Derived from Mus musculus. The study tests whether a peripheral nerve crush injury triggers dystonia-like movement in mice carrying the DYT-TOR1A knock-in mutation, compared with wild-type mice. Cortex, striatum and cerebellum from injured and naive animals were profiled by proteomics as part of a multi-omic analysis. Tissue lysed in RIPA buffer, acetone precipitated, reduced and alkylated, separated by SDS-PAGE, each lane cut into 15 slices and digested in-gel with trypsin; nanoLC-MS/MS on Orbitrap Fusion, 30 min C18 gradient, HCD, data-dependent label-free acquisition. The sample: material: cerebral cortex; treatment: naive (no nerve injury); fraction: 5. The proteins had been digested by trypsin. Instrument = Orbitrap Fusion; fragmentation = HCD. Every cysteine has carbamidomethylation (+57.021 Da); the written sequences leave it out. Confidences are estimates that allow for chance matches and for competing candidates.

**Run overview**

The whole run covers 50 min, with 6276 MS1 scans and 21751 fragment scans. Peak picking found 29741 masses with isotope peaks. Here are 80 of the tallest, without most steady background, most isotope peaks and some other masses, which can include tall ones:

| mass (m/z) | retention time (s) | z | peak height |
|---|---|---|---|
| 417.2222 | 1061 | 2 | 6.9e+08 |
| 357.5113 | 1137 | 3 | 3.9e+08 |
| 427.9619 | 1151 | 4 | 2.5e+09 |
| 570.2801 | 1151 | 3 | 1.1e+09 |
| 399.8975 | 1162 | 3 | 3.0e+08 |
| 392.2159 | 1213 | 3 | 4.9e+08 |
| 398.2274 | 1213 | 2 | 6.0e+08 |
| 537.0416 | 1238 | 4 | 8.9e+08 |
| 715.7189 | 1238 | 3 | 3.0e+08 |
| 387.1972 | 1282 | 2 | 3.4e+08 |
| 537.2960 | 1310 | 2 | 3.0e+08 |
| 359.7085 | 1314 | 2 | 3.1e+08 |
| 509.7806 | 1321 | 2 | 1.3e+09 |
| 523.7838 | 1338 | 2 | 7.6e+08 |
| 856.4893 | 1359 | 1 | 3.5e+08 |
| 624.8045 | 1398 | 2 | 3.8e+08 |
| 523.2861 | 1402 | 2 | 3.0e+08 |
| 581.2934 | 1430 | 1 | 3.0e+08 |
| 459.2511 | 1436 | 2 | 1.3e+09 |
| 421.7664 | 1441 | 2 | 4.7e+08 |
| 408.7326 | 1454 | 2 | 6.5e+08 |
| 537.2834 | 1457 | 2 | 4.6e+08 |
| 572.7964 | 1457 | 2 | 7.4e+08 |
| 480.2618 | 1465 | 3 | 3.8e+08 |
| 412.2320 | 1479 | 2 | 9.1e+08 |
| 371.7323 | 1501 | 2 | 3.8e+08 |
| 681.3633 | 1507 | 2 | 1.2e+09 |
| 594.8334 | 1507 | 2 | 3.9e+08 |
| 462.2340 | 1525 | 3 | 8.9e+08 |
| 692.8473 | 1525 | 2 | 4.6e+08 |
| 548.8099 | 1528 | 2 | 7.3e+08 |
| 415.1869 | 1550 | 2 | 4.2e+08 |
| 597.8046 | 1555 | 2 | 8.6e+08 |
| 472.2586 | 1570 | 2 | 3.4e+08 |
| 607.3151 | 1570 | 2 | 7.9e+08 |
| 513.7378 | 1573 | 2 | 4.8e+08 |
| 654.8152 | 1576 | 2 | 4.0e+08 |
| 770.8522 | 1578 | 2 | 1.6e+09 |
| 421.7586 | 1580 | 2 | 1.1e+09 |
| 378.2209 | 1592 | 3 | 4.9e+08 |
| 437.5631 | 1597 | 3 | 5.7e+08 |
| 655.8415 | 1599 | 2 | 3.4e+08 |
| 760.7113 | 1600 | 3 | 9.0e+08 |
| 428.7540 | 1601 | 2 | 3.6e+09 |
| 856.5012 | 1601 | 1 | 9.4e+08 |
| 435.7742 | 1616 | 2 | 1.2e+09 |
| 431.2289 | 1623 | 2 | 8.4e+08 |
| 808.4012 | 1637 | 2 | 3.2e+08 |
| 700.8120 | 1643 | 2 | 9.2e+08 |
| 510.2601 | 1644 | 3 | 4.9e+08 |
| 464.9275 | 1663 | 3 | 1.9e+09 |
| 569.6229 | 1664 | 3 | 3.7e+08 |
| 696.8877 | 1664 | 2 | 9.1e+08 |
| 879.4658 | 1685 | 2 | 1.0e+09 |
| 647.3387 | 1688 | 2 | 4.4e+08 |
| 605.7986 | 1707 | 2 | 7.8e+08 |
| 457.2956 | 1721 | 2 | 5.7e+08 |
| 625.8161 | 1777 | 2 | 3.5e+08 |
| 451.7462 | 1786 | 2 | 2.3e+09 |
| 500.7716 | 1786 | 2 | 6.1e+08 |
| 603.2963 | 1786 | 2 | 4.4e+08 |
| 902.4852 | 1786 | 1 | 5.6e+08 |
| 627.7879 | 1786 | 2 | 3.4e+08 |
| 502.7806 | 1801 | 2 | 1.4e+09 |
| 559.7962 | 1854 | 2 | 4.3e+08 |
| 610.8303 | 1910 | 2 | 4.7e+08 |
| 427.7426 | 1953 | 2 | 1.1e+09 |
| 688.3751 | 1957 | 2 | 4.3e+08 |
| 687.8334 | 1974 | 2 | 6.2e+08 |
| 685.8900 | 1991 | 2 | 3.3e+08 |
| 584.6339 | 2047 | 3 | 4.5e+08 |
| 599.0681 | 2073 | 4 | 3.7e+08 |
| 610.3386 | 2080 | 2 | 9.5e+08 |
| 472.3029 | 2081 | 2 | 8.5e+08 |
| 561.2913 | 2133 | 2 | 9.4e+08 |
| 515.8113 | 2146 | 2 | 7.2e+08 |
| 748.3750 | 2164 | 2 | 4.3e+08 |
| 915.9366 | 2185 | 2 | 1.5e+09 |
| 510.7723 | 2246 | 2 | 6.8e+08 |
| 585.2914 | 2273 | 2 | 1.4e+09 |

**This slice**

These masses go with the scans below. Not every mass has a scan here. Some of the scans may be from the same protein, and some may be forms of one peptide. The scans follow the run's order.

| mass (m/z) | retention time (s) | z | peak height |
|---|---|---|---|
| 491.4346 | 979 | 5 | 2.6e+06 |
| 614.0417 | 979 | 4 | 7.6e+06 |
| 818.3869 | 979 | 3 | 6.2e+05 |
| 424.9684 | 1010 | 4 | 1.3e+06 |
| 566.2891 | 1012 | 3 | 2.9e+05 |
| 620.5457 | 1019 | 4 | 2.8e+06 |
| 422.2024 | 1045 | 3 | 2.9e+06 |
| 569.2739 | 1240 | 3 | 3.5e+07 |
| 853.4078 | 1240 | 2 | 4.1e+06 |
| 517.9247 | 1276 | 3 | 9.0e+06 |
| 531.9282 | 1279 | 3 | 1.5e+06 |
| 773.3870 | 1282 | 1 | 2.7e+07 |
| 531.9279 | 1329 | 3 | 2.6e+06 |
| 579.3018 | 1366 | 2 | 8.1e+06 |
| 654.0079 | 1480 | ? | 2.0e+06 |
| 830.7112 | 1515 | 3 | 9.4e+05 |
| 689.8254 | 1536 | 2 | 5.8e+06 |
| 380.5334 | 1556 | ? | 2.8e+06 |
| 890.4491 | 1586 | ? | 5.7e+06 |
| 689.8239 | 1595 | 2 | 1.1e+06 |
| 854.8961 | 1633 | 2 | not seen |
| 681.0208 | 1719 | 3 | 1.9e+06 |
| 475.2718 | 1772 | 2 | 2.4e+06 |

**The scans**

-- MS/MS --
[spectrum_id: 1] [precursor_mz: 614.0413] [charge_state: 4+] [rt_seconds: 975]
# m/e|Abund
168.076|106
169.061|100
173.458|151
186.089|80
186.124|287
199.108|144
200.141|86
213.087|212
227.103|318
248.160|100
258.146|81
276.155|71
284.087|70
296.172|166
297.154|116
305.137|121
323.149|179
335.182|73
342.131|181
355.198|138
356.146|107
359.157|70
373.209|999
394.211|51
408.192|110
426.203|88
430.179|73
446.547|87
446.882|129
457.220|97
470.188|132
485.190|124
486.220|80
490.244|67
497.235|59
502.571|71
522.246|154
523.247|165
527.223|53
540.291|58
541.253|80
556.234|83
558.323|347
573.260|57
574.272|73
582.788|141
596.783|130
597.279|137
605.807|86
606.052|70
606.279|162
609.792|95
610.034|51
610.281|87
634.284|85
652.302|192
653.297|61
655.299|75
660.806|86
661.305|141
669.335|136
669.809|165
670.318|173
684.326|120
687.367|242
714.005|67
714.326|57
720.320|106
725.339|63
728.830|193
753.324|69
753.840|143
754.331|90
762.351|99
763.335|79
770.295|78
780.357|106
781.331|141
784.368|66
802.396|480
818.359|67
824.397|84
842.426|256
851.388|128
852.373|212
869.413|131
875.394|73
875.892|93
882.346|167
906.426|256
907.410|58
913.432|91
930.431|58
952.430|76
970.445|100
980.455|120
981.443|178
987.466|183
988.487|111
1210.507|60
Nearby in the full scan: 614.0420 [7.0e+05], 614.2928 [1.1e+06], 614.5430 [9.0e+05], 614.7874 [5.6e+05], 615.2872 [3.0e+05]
Match: QGKPEEEAKPDEQGQDEGKPEK
Probability: 99%
Competing matches: -
Assignments:
168.076	b2-H2O
169.061	b2-NH3
186.089	b2
186.124	int GK
199.108	int PE-CO
200.141	int AK
213.087	int PD
227.103	int PE
258.146	y2-H2O
276.155	y2
296.172	b3-H2O
297.154	b3-NH3
335.182	y6-H2O²⁺
342.131	int PDE
355.198	y3-H2O
356.146	int PEE
373.209	y3
394.211	b4-NH3
426.203	b8-H2O²⁺
446.882	b12³⁺
457.220	y8-NH3²⁺
470.188	int PDEQ
485.190	int PEEE
486.220	y13³⁺
490.244	b9-H2O²⁺
523.247	b5-NH3
558.323	y5
596.783	b11-NH3²⁺
597.279	b11-NH3²⁺+i
609.792	prec-NH3⁴⁺
652.302	b6-NH3
660.806	b12-H2O²⁺
661.305	b12-NH3²⁺
669.809	b12²⁺
687.367	y6
714.005	y19³⁺
720.320	y13-NH3²⁺
725.339	b13-NH3²⁺
728.830	y13²⁺
753.840	b14-NH3²⁺
762.351	b14²⁺
780.357	b7-H2O
781.331	b7-NH3
784.368	y14-NH3²⁺
802.396	y7
851.388	b8-H2O
852.373	b8-NH3
869.413	b8
875.394	b16-NH3²⁺
875.892	b16-NH3²⁺+i
913.432	y8-NH3
970.445	y9-NH3
980.455	b9-NH3
987.466	y9

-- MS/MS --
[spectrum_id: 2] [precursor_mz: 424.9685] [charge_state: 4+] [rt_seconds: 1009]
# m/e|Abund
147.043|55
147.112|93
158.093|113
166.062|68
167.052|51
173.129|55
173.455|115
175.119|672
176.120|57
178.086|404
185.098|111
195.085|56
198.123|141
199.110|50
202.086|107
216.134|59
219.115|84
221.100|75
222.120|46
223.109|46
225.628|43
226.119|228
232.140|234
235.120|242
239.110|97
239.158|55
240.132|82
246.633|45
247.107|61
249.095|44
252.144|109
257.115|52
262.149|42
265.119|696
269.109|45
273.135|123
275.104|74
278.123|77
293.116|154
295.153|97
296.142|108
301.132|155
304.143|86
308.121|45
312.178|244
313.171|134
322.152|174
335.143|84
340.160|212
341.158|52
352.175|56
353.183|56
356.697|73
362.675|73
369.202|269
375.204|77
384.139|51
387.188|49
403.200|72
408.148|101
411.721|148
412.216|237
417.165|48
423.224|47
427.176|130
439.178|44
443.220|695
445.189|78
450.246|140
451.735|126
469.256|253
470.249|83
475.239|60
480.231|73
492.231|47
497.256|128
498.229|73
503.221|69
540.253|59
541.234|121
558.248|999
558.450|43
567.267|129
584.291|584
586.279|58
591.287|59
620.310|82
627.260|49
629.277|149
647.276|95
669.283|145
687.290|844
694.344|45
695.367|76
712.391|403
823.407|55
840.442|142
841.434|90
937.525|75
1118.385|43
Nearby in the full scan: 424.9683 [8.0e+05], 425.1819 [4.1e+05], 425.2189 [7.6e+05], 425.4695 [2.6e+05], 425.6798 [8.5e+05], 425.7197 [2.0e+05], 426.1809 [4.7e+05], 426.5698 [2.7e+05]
Match: TTHYGSLPQKSQHGR
Probability: 99%
Competing matches: -
Assignments:
158.093	y1-NH3
175.119	y1
176.120	y1+i
232.140	y2
308.121	int YGS
313.171	y8³⁺
322.152	b3-H2O
340.160	b3
352.175	y3-NH3
356.697	y6²⁺
369.202	y3
411.721	y7-H2O²⁺
412.216	y7-NH3²⁺
469.256	y8²⁺
480.231	y4-NH3
497.256	y4
503.221	b4
567.267	y5-NH3
584.291	y5
629.277	b6-H2O
647.276	b6
695.367	y6-NH3
712.391	y6
823.407	y7-NH3
840.442	y7

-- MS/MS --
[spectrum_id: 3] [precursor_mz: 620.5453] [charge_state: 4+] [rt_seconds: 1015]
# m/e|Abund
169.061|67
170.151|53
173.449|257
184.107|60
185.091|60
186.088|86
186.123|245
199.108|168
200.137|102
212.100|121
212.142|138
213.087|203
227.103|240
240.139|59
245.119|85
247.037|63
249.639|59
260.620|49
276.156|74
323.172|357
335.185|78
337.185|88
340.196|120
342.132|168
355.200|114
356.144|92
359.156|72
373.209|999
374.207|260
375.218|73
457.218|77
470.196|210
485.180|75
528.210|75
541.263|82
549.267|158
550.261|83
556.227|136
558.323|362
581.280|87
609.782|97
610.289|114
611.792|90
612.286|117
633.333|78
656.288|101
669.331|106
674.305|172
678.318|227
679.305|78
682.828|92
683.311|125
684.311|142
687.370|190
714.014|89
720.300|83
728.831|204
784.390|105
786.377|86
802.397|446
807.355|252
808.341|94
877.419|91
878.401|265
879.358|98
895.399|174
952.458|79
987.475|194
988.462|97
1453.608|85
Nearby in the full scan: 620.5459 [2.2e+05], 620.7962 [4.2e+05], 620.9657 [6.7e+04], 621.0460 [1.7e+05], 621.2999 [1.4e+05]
Match: (+26)-QGKPEEEAKPDEQGQDEGKPEK
Probability: 35%
Competing matches: anything else [65%]
Assignments:
184.107	a2
185.091	int PD-CO
186.088	int QG
186.123	int GK
199.108	int PE-CO
200.137	int AK
212.100	b2
213.087	int PD
227.103	int PE
276.156	y2
323.172	b3-NH3
335.185	y6-H2O²⁺
340.196	b3
342.132	int PDE
355.200	y3-H2O
356.144	int PEE
373.209	y3
457.218	y8-NH3²⁺
549.267	b5-NH3
556.227	int PEEEA
558.323	y5
609.782	b11-NH3²⁺
610.289	b11-NH3²⁺+i
674.305	b12-NH3²⁺
678.318	b6-NH3
682.828	b12²⁺
687.370	y6
728.831	y13²⁺
784.390	y7-H2O
802.397	y7
807.355	b7-NH3
877.419	b8-H2O
878.401	b8-NH3
895.399	b8
987.475	y9

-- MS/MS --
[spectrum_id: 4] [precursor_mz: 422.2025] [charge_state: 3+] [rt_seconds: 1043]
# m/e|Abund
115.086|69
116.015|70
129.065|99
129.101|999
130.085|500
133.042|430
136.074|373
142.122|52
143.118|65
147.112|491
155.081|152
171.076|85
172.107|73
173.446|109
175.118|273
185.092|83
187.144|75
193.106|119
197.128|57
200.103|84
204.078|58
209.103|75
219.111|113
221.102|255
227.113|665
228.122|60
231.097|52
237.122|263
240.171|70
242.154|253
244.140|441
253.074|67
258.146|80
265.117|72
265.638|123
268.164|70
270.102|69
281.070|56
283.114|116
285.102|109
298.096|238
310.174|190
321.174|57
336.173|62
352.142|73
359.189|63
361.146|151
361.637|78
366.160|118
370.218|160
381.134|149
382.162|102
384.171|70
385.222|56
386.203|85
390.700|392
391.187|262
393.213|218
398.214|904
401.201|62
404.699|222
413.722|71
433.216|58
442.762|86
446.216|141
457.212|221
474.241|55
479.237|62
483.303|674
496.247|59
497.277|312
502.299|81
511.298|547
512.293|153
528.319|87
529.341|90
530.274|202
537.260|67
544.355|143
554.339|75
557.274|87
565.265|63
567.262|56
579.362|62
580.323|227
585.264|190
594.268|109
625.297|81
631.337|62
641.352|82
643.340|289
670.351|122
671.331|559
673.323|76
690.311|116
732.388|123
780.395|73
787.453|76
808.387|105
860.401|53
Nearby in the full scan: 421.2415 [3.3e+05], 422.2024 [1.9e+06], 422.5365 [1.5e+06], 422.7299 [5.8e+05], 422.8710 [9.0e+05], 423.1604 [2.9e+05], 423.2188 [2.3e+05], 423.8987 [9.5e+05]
Match: SRPGLCHM(ox)YK
Probability: 99%
Competing matches: -
Assignments:
129.101	y1-H2O
130.085	y1-NH3
133.042	imm. C(cam)
136.074	imm. Y
147.112	y1
227.113	b2-NH3
244.140	b2
268.164	int PGL
310.174	y2
336.173	b6²⁺
370.218	a4
393.213	y3-CH4SO
398.214	b4
404.699	b7²⁺
457.212	y3
483.303	a5
511.298	b5
530.274	y4-CH4SO
594.268	y4
671.331	b6
780.395	a7
808.387	b7
860.401	y7-CH4SO

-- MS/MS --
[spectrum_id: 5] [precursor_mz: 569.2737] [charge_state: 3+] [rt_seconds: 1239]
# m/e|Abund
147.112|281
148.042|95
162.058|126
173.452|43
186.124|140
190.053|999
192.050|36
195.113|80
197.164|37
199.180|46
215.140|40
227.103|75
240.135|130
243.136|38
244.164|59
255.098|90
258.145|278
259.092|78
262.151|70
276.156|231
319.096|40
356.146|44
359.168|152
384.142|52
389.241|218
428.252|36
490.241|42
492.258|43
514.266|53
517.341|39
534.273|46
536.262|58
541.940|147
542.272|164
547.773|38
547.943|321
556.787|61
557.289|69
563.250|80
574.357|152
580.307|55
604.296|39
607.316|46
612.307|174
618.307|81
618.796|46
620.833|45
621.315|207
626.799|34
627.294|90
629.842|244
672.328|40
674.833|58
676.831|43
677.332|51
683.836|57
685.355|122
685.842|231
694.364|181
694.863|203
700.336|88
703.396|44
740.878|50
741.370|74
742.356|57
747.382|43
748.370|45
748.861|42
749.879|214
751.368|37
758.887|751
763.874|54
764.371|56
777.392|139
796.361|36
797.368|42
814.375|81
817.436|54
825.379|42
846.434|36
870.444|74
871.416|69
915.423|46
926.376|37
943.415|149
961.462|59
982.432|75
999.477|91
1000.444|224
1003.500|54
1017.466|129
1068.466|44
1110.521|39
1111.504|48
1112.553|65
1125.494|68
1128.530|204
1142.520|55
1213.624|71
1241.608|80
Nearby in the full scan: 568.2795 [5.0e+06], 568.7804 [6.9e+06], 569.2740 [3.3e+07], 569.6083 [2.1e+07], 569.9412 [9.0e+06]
Match: (ac)-M(ox)EEVRGENEGKLEK
Probability: 99%
Competing matches: -
Assignments:
147.112	y1
162.058	a1
186.124	int GK
190.053	b1
215.140	int LE-CO
243.136	int LE
255.098	b2-CH4SO
258.145	y2-H2O
259.092	int EE
276.156	y2
319.096	b2
384.142	b3-CH4SO
389.241	y3
428.252	int EGKL
514.266	int EEVR
517.341	y4
547.943	prec-CH4SO³⁺
574.357	y5
580.307	y10²⁺
620.833	y11-H2O²⁺
629.842	y11²⁺
685.355	y12-H2O²⁺
685.842	y12-NH3²⁺
694.364	y12²⁺
694.863	y12²⁺+i
703.396	y6
749.879	y13-H2O²⁺
758.887	y13²⁺
817.436	y7
825.379	b7-CH4SO
1003.500	y9
1068.466	b9-CH4SO

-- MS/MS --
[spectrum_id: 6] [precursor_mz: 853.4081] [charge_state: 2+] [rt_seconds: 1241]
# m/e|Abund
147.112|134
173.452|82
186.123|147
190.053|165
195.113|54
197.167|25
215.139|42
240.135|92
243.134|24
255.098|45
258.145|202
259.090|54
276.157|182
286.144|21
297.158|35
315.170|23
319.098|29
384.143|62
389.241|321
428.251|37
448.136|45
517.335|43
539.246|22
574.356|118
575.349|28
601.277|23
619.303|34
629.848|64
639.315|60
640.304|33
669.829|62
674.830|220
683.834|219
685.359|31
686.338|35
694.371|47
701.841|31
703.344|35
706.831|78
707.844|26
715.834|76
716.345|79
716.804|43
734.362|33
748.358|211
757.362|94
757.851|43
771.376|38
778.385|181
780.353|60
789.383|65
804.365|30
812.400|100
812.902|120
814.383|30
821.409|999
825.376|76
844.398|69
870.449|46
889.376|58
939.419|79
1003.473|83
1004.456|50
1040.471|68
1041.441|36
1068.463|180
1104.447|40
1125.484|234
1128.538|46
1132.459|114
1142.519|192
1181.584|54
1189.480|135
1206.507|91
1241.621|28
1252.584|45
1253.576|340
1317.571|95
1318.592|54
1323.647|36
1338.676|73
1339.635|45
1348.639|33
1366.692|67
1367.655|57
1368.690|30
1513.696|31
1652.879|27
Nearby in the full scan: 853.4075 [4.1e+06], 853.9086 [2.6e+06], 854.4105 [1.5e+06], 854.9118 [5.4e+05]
The same neutral mass as scan 5, in a different charge state and at about the same time. Shared peaks include that scan's b2, y1, y2, y3, y4, y5, y11²⁺ and y12²⁺.
Match: (ac)-M(ox)EEVRGENEGKLEK
Probability: 99%
Competing matches: -
Assignments:
147.112	y1
190.053	b1
255.098	b2-CH4SO
258.145	y2-H2O
276.157	y2
319.098	b2
384.143	b3-CH4SO
389.241	y3
428.251	int EGKL
448.136	b3
517.335	y4
574.356	y5
629.848	y11²⁺
685.359	y12-H2O²⁺
694.371	y12²⁺
706.831	b12-H2O²⁺
715.834	b12²⁺
780.353	b13²⁺
821.409	prec-CH4SO²⁺
825.376	b7-CH4SO
844.398	prec-H2O²⁺
889.376	b7
939.419	b8-CH4SO
1068.463	b9-CH4SO
1125.484	b10-CH4SO
1132.459	b9
1189.480	b10
1253.576	b11-CH4SO
1317.571	b11

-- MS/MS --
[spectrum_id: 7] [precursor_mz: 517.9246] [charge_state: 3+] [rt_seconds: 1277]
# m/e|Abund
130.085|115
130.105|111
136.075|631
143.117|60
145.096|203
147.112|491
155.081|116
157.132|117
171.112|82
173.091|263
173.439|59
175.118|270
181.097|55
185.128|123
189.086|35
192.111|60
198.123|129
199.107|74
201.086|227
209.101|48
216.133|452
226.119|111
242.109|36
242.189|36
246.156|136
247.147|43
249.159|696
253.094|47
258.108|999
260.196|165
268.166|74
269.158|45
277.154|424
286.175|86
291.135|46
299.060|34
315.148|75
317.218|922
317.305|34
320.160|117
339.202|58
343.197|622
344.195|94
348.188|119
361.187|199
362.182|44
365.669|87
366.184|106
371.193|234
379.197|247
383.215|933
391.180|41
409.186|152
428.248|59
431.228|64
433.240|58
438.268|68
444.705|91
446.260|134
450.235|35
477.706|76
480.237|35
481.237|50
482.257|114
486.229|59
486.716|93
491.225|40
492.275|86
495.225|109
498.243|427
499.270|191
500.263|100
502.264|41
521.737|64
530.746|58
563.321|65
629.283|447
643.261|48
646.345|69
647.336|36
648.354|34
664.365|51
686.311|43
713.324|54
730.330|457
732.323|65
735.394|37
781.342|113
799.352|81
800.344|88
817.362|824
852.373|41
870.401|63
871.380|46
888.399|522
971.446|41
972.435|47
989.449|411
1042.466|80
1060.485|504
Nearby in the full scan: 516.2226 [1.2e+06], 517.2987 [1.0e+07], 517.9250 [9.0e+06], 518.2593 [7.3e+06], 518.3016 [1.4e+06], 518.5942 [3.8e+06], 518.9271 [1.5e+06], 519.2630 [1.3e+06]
Match: SKYLATASTMDHAR
Probability: 99%
Competing matches: -
Assignments:
136.075	imm. Y
145.096	int AT-CO
155.081	int AT-H2O
157.132	int LA-CO
173.091	int AT
175.118	y1
181.097	b3-H2O²⁺
185.128	int LA
189.086	int ST
192.111	y3²⁺
198.123	b2-H2O
199.107	b2-NH3
216.133	b2
246.156	y2
249.159	int YL-CO
253.094	int DH
268.166	int LAT-H2O
277.154	int YL
286.175	int LAT
315.148	y5²⁺
361.187	b3-H2O
365.669	y6²⁺
366.184	y3-NH3
379.197	b3
383.215	y3
409.186	y7²⁺
444.705	y8²⁺
480.237	y4-H2O
486.716	y9-NH3²⁺
492.275	b4
495.225	y9²⁺
498.243	y4
521.737	y10-H2O²⁺
530.746	y10²⁺
563.321	b5
629.283	y5
647.336	b6-NH3
664.365	b6
730.330	y6
735.394	b7
799.352	y7-H2O
800.344	y7-NH3
817.362	y7
871.380	y8-NH3
888.399	y8
971.446	y9-H2O
989.449	y9
1042.466	y10-H2O
1060.485	y10

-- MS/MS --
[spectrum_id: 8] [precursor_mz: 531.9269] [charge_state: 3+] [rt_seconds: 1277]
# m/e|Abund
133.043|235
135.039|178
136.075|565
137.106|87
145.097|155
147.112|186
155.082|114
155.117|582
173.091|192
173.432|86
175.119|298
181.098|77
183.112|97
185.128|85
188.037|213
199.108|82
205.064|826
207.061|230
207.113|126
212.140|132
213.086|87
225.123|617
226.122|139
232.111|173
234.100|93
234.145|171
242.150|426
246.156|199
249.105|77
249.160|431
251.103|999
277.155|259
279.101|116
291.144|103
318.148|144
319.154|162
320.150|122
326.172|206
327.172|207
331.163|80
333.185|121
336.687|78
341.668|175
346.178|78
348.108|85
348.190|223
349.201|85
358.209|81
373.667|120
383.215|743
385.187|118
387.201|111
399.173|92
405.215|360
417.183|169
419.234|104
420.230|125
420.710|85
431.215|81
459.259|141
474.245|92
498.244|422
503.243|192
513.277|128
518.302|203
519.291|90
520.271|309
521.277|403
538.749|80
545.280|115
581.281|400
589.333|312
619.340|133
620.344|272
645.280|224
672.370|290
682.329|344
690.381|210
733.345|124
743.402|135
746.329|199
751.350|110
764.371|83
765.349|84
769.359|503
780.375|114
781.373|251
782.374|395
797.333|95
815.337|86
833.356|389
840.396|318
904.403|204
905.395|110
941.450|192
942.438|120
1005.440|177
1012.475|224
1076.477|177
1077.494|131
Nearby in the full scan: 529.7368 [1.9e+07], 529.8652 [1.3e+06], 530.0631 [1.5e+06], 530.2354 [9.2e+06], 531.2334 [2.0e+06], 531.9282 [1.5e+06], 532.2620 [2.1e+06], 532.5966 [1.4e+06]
Against scan 7, this peptide measures about 42.01 Da heavier. Recurring here: that scan's y1, y2, y3 and y4.
Match: (+26)-SKYLATASTM(ox)DHAR
Probability: 85%
Competing matches: anything else [15%]
Assignments:
136.075	imm. Y
175.119	y1
225.123	b2-NH3
242.150	b2
246.156	y2
331.163	int ATAS
336.687	b6-H2O²⁺
341.668	y6-CH4SO²⁺
348.190	int YLA
373.667	y6²⁺
383.215	y3
387.201	b3-H2O
405.215	b3
417.183	y7²⁺
498.244	y4
518.302	b4
538.749	y10²⁺
581.281	y5-CH4SO
589.333	b5
645.280	y5
672.370	b6-H2O
682.329	y6-CH4SO
690.381	b6
743.402	b7-H2O
746.329	y6
769.359	y7-CH4SO
815.337	y7-H2O
833.356	y7
840.396	y8-CH4SO
904.403	y8
941.450	y9-CH4SO
1005.440	y9
1012.475	y10-CH4SO
1076.477	y10

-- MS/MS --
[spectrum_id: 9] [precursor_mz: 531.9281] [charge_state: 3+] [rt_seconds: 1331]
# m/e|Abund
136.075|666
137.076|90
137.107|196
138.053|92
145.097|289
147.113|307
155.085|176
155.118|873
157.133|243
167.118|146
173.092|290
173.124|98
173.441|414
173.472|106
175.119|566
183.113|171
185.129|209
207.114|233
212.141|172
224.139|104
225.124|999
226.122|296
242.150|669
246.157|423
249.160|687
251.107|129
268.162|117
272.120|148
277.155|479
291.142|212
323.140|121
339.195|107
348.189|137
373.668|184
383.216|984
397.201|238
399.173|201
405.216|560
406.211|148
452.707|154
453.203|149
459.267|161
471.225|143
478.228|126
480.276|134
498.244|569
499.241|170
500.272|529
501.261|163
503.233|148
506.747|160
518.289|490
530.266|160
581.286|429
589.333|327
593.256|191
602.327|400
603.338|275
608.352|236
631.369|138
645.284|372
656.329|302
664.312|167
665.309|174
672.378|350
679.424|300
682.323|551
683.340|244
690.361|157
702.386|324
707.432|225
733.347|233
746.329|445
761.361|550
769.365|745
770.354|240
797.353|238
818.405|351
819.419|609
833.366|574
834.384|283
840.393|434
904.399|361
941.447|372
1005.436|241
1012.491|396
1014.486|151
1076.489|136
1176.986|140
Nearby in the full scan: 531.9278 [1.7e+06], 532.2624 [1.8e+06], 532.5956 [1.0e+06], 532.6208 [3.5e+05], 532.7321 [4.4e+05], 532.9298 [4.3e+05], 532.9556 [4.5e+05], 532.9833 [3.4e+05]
The same precursor as scan 8. The peaks in common include that scan's y4, y5, y6, y6²⁺, y7, y8, y9 and y10.
Match: (+26)-SKYLATASTM(ox)DHAR
Probability: 90%
Competing matches: -
Assignments:
136.075	imm. Y
175.119	y1
224.139	b2-H2O
225.124	b2-NH3
242.150	b2
246.157	y2
323.140	y5²⁺
373.668	y6²⁺
383.216	y3
405.216	b3
452.707	y8²⁺
471.225	y9-CH4SO²⁺
498.244	y4
501.261	b4-NH3
503.233	y9²⁺
518.289	b4
581.286	y5-CH4SO
589.333	b5
645.284	y5
672.378	b6-H2O
746.329	y6
769.365	y7-CH4SO
833.366	y7
904.399	y8
941.447	y9-CH4SO
1005.436	y9
1012.491	y10-CH4SO
1076.489	y10

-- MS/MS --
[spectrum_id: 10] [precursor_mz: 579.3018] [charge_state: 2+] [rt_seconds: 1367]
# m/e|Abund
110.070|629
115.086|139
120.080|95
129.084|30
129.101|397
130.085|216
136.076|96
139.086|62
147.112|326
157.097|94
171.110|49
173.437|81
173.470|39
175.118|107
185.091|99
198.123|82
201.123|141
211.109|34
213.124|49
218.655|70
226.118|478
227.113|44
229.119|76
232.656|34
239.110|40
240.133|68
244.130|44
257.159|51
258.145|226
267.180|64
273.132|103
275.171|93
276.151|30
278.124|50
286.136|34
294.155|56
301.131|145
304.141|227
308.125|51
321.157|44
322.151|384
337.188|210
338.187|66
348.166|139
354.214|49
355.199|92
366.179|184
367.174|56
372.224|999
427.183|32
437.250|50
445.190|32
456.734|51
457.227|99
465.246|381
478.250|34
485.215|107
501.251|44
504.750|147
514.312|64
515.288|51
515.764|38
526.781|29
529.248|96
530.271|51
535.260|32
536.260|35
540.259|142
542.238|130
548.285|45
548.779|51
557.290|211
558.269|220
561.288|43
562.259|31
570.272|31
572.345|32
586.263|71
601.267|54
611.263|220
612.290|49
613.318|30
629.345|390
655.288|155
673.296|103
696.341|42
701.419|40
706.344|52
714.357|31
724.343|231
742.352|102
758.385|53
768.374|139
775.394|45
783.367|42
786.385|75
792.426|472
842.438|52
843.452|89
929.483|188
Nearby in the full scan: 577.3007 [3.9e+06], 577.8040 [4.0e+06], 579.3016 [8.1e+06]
Match: (+26)-TTHYGSLPQK
Probability: 80%
Competing matches: anything else [20%]
Assignments:
110.070	imm. H
129.101	y1-H2O
130.085	y1-NH3
136.076	imm. Y
147.112	y1
198.123	int PQ-CO
201.123	a2
211.109	b2-H2O
226.118	int PQ
229.119	b2
257.159	y2-H2O
258.145	y2-NH3
275.171	y2
301.131	int HY
308.125	int YGS
338.187	a3
348.166	b3-H2O
354.214	y3-H2O
355.199	y3-NH3
366.179	b3
372.224	y3
456.734	y8-NH3²⁺
465.246	y8²⁺
515.764	y9²⁺
529.248	b4
558.269	a5
572.345	y5
586.263	b5
655.288	b6-H2O
673.296	b6
758.385	a7
768.374	b7-H2O
775.394	y7-NH3
786.385	b7
792.426	y7
929.483	y8

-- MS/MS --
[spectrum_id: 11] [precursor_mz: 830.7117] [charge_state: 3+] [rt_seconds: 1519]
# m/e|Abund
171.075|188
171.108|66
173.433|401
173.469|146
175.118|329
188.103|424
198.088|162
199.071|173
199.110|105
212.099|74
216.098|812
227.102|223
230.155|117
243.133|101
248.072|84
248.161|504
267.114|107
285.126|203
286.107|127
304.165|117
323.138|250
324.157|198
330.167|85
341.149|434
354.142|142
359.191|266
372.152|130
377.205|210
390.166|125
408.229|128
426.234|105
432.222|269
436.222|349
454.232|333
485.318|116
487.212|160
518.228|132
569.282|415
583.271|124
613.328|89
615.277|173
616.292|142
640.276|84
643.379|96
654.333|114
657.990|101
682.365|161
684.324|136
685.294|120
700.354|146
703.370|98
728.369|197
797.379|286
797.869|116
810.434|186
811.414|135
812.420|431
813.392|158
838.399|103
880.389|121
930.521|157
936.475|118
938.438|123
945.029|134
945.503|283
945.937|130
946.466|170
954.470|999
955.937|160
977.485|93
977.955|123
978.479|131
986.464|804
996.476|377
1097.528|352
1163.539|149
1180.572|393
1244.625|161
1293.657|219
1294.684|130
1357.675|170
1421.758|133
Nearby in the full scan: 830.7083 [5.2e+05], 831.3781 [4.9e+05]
Match: NTSSEPPEYQLM(ox)TGEQIHQER
Probability: 99%
Competing matches: -
Assignments:
175.118	y1
188.103	a2
198.088	b2-H2O
199.071	b2-NH3
216.098	b2
286.107	b3-NH3
304.165	y2
324.157	int EPP
372.152	b4-H2O
390.166	b4
432.222	y3
518.228	int PEYQ
569.282	y4
615.277	int PPEYQ
682.365	y5
728.369	int PPEYQL
810.434	y6
954.470	y16-CH4SO²⁺
977.955	y16-NH3²⁺
978.479	y8-H2O
986.464	y16²⁺
996.476	y8
1097.528	y9
1180.572	y10-CH4SO
1293.657	y11-CH4SO
1357.675	y11

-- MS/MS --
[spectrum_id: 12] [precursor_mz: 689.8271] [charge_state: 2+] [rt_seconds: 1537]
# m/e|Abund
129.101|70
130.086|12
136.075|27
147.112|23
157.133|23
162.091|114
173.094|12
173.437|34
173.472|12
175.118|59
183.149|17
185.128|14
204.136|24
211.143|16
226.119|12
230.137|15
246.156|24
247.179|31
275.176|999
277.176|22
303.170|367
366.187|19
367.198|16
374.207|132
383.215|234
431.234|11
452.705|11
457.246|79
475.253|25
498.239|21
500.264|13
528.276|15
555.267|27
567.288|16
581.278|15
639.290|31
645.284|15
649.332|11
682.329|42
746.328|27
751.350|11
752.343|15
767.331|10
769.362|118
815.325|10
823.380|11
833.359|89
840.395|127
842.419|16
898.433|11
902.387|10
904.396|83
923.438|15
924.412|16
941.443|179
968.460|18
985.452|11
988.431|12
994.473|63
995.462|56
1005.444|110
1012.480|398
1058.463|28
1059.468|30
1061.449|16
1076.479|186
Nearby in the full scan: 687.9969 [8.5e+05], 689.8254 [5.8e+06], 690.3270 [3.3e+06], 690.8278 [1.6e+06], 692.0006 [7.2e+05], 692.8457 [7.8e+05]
Against scan 8, this peptide measures about 215.12 Da lighter. Shared peaks include scan 8's y3, y4, y5, y6, y7, y8, y9 and y10. Moved by the same mass: that scan's b5 to 374.207 (b3 here), b6 to 475.253 (b4 here).
Match: (+26)-YLATASTM(ox)DHAR
Probability: 85%
Competing matches: anything else [15%]
Assignments:
136.075	imm. Y
157.133	int LA-CO
162.091	a1
173.094	int AT
175.118	y1
185.128	int LA
246.156	y2
275.176	a2
303.170	b2
366.187	y3-NH3
374.207	b3
383.215	y3
452.705	y8²⁺
457.246	b4-H2O
475.253	b4
498.239	y4
528.276	b5-H2O
581.278	y5-CH4SO
645.284	y5
682.329	y6-CH4SO
746.328	y6
769.362	y7-CH4SO
833.359	y7
840.395	y8-CH4SO
904.396	y8
941.443	y9-CH4SO
1005.444	y9
1012.480	y10-CH4SO
1058.463	y10-H2O
1059.468	y10-H2O+i
1076.479	y10

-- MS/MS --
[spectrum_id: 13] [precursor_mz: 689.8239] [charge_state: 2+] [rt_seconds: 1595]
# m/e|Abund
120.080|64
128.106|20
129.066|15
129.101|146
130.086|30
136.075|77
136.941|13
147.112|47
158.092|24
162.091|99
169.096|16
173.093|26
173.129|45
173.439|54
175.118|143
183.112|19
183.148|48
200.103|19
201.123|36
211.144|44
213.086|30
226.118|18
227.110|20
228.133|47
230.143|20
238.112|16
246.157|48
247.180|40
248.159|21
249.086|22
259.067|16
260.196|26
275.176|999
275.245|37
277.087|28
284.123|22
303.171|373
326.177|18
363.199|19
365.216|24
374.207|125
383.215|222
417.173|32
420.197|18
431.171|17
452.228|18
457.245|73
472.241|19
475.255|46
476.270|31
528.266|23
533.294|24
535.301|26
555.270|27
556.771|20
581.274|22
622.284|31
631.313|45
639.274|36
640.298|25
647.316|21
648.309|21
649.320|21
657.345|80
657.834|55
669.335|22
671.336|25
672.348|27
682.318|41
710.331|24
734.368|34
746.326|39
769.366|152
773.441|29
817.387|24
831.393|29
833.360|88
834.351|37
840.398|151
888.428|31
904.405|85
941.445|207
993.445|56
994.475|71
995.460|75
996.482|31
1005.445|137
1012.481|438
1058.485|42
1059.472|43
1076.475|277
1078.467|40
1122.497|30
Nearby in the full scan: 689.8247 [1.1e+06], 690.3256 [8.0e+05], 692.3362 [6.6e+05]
The same precursor as scan 12. Shared peaks include scan 12's y1, y2, y3, y6, y7, y8, y9 and y10.
Match: (+26)-YLATASTM(ox)DHAR
Probability: 85%
Competing matches: anything else [15%]
Assignments:
136.075	imm. Y
158.092	y1-NH3
162.091	a1
173.093	int AT
175.118	y1
246.157	y2
275.176	a2
303.171	b2
374.207	b3
383.215	y3
457.245	b4-H2O
475.255	b4
734.368	b7
746.326	y6
833.360	y7
840.398	y8-CH4SO
904.405	y8
941.445	y9-CH4SO
1005.445	y9
1012.481	y10-CH4SO
1058.485	y10-H2O
1076.475	y10

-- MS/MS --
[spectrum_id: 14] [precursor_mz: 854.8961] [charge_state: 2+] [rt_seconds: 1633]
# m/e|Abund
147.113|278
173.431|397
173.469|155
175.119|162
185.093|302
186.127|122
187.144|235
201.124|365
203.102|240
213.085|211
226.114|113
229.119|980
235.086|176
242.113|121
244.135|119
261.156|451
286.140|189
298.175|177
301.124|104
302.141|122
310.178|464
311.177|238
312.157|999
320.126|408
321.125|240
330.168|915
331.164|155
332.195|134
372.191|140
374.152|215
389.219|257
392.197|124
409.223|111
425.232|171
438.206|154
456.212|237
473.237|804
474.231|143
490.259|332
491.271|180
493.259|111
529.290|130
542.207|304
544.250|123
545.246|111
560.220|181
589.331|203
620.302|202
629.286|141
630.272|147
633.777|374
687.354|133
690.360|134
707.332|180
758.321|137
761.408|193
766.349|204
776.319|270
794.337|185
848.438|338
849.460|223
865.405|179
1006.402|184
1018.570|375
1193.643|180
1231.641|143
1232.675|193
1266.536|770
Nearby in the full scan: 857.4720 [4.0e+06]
Match: VETLPGSCGTSFPDNK
Probability: 99%
Competing matches: -
Assignments:
147.113	y1
201.124	a2
229.119	b2
242.113	int PGS
261.156	y2
312.157	b3-H2O
330.168	b3
456.212	y4-NH3
473.237	y4
620.302	y5
633.777	y12²⁺
707.332	y6
865.405	y8
1266.536	y12

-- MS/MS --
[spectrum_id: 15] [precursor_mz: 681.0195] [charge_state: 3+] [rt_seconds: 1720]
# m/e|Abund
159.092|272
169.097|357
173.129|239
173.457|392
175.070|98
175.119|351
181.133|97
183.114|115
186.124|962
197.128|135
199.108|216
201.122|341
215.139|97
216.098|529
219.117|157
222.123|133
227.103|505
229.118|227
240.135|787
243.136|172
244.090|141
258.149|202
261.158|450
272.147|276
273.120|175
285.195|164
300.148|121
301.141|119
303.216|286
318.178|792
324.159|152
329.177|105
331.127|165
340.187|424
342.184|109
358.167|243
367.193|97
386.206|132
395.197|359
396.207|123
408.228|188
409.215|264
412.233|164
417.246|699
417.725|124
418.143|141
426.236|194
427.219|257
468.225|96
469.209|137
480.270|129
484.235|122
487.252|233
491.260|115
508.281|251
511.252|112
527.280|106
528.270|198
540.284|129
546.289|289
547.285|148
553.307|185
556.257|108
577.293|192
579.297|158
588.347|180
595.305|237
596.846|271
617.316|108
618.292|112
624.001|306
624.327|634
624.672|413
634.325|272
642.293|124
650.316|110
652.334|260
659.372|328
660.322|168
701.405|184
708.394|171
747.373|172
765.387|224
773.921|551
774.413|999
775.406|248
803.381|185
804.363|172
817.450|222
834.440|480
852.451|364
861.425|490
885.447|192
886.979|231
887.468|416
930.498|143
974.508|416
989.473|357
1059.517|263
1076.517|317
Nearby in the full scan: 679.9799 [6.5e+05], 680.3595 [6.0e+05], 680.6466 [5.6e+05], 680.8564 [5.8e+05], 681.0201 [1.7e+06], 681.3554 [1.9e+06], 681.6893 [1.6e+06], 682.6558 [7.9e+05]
Match: EKPAPELSLSSQDLEVGKN
Probability: 99%
Competing matches: -
Assignments:
169.097	b3-H2O²⁺
240.135	b2-H2O
258.149	b2
261.158	y2
285.195	int VGK
318.178	y3
331.127	int SQD
340.187	int PEL
408.228	b4-H2O
409.215	b4-NH3
417.246	y4
417.725	b8-H2O²⁺
426.236	b4
427.219	int PELS
508.281	int PAPEL
528.270	y5-H2O
546.289	y5
595.305	y11²⁺
634.325	b12²⁺
652.334	b6
659.372	y6
774.413	y7
834.440	b8-H2O
852.451	b8
885.447	y8-NH3
989.473	y9
1076.517	y10

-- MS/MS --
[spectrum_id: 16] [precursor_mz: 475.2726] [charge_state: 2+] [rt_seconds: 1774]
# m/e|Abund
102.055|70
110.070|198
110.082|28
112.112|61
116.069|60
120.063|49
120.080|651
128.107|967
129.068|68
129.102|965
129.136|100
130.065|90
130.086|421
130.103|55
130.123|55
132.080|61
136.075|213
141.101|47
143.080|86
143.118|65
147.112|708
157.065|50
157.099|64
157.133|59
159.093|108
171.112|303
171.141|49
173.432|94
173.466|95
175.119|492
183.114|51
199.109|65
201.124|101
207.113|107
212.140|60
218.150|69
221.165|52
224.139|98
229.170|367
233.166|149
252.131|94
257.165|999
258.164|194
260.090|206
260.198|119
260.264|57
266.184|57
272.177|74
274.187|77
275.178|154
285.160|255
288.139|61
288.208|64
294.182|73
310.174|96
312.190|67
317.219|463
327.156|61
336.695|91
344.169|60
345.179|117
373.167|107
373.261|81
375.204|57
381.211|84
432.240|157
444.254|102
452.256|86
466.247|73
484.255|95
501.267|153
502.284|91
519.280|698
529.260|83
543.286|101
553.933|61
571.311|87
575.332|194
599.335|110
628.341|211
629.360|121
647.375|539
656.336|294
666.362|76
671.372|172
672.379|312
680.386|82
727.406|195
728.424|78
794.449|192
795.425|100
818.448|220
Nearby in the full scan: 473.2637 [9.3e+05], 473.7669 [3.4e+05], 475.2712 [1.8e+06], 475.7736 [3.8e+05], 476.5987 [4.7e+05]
Match: no reliable match

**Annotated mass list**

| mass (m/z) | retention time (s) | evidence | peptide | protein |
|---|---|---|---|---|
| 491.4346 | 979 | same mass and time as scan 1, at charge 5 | QGKPEEEAKPDEQGQDEGKPEK | Tceal3 |
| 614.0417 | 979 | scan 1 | QGKPEEEAKPDEQGQDEGKPEK | Tceal3 |
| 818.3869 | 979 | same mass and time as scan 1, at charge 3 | QGKPEEEAKPDEQGQDEGKPEK | Tceal3 |
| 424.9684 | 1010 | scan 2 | TTHYGSLPQKSQHGR | Mbp (or a close relative) |
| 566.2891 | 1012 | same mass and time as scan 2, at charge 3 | TTHYGSLPQKSQHGR | Mbp (or a close relative) |
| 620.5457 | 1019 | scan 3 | (+26)-QGKPEEEAKPDEQGQDEGKPEK (only a guess) | Tceal3, if the peptide is right |
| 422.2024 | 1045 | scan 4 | SRPGLCHM(ox)YK | Mbp |
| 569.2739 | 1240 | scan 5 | (ac)-M(ox)EEVRGENEGKLEK | Tceal3 |
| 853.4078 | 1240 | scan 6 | (ac)-M(ox)EEVRGENEGKLEK | Tceal3 |
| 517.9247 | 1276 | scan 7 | SKYLATASTMDHAR | Mbp (or a close relative) |
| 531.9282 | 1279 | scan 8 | (+26)-SKYLATASTM(ox)DHAR | Mbp (or a close relative) |
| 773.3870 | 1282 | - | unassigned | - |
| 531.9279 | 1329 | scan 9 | (+26)-SKYLATASTM(ox)DHAR | Mbp (or a close relative) |
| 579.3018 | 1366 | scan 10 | (+26)-TTHYGSLPQK (uncertain) | Mbp (or a close relative), if the peptide is right |
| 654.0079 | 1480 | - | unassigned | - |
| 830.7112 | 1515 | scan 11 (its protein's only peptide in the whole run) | NTSSEPPEYQLM(ox)TGEQIHQER | Mtif3 (rests on one peptide) |
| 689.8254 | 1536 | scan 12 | (+26)-YLATASTM(ox)DHAR | Mbp (or a close relative) |
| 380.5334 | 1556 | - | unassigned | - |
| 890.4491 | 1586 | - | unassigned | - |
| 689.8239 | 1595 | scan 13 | (+26)-YLATASTM(ox)DHAR | Mbp (or a close relative) |
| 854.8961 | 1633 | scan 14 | VETLPGSCGTSFPDNK | Fbxo6 |
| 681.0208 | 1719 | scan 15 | EKPAPELSLSSQDLEVGKN | Dffa (or a close relative) |
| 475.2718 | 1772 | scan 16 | unassigned | - |

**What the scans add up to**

- Scans 1, 5 and 6: 2 peptides of Transcription elongation factor A protein-like 3 (Tceal3, Q8R0A5). These scans cover residues 1-14 and 46-67 of its 200 residues. Scan 3 may belong here too.
- Scans 2, 4, 7, 8, 9, 12 and 13: 4 peptides of Isoform 4 of Myelin basic protein (Mbp, P04370-4). These scans cover residues 11-24, 74-83 and 89-103 of its 195 residues. 3 of the peptides could also come from a close relative. Scan 10 may belong here too.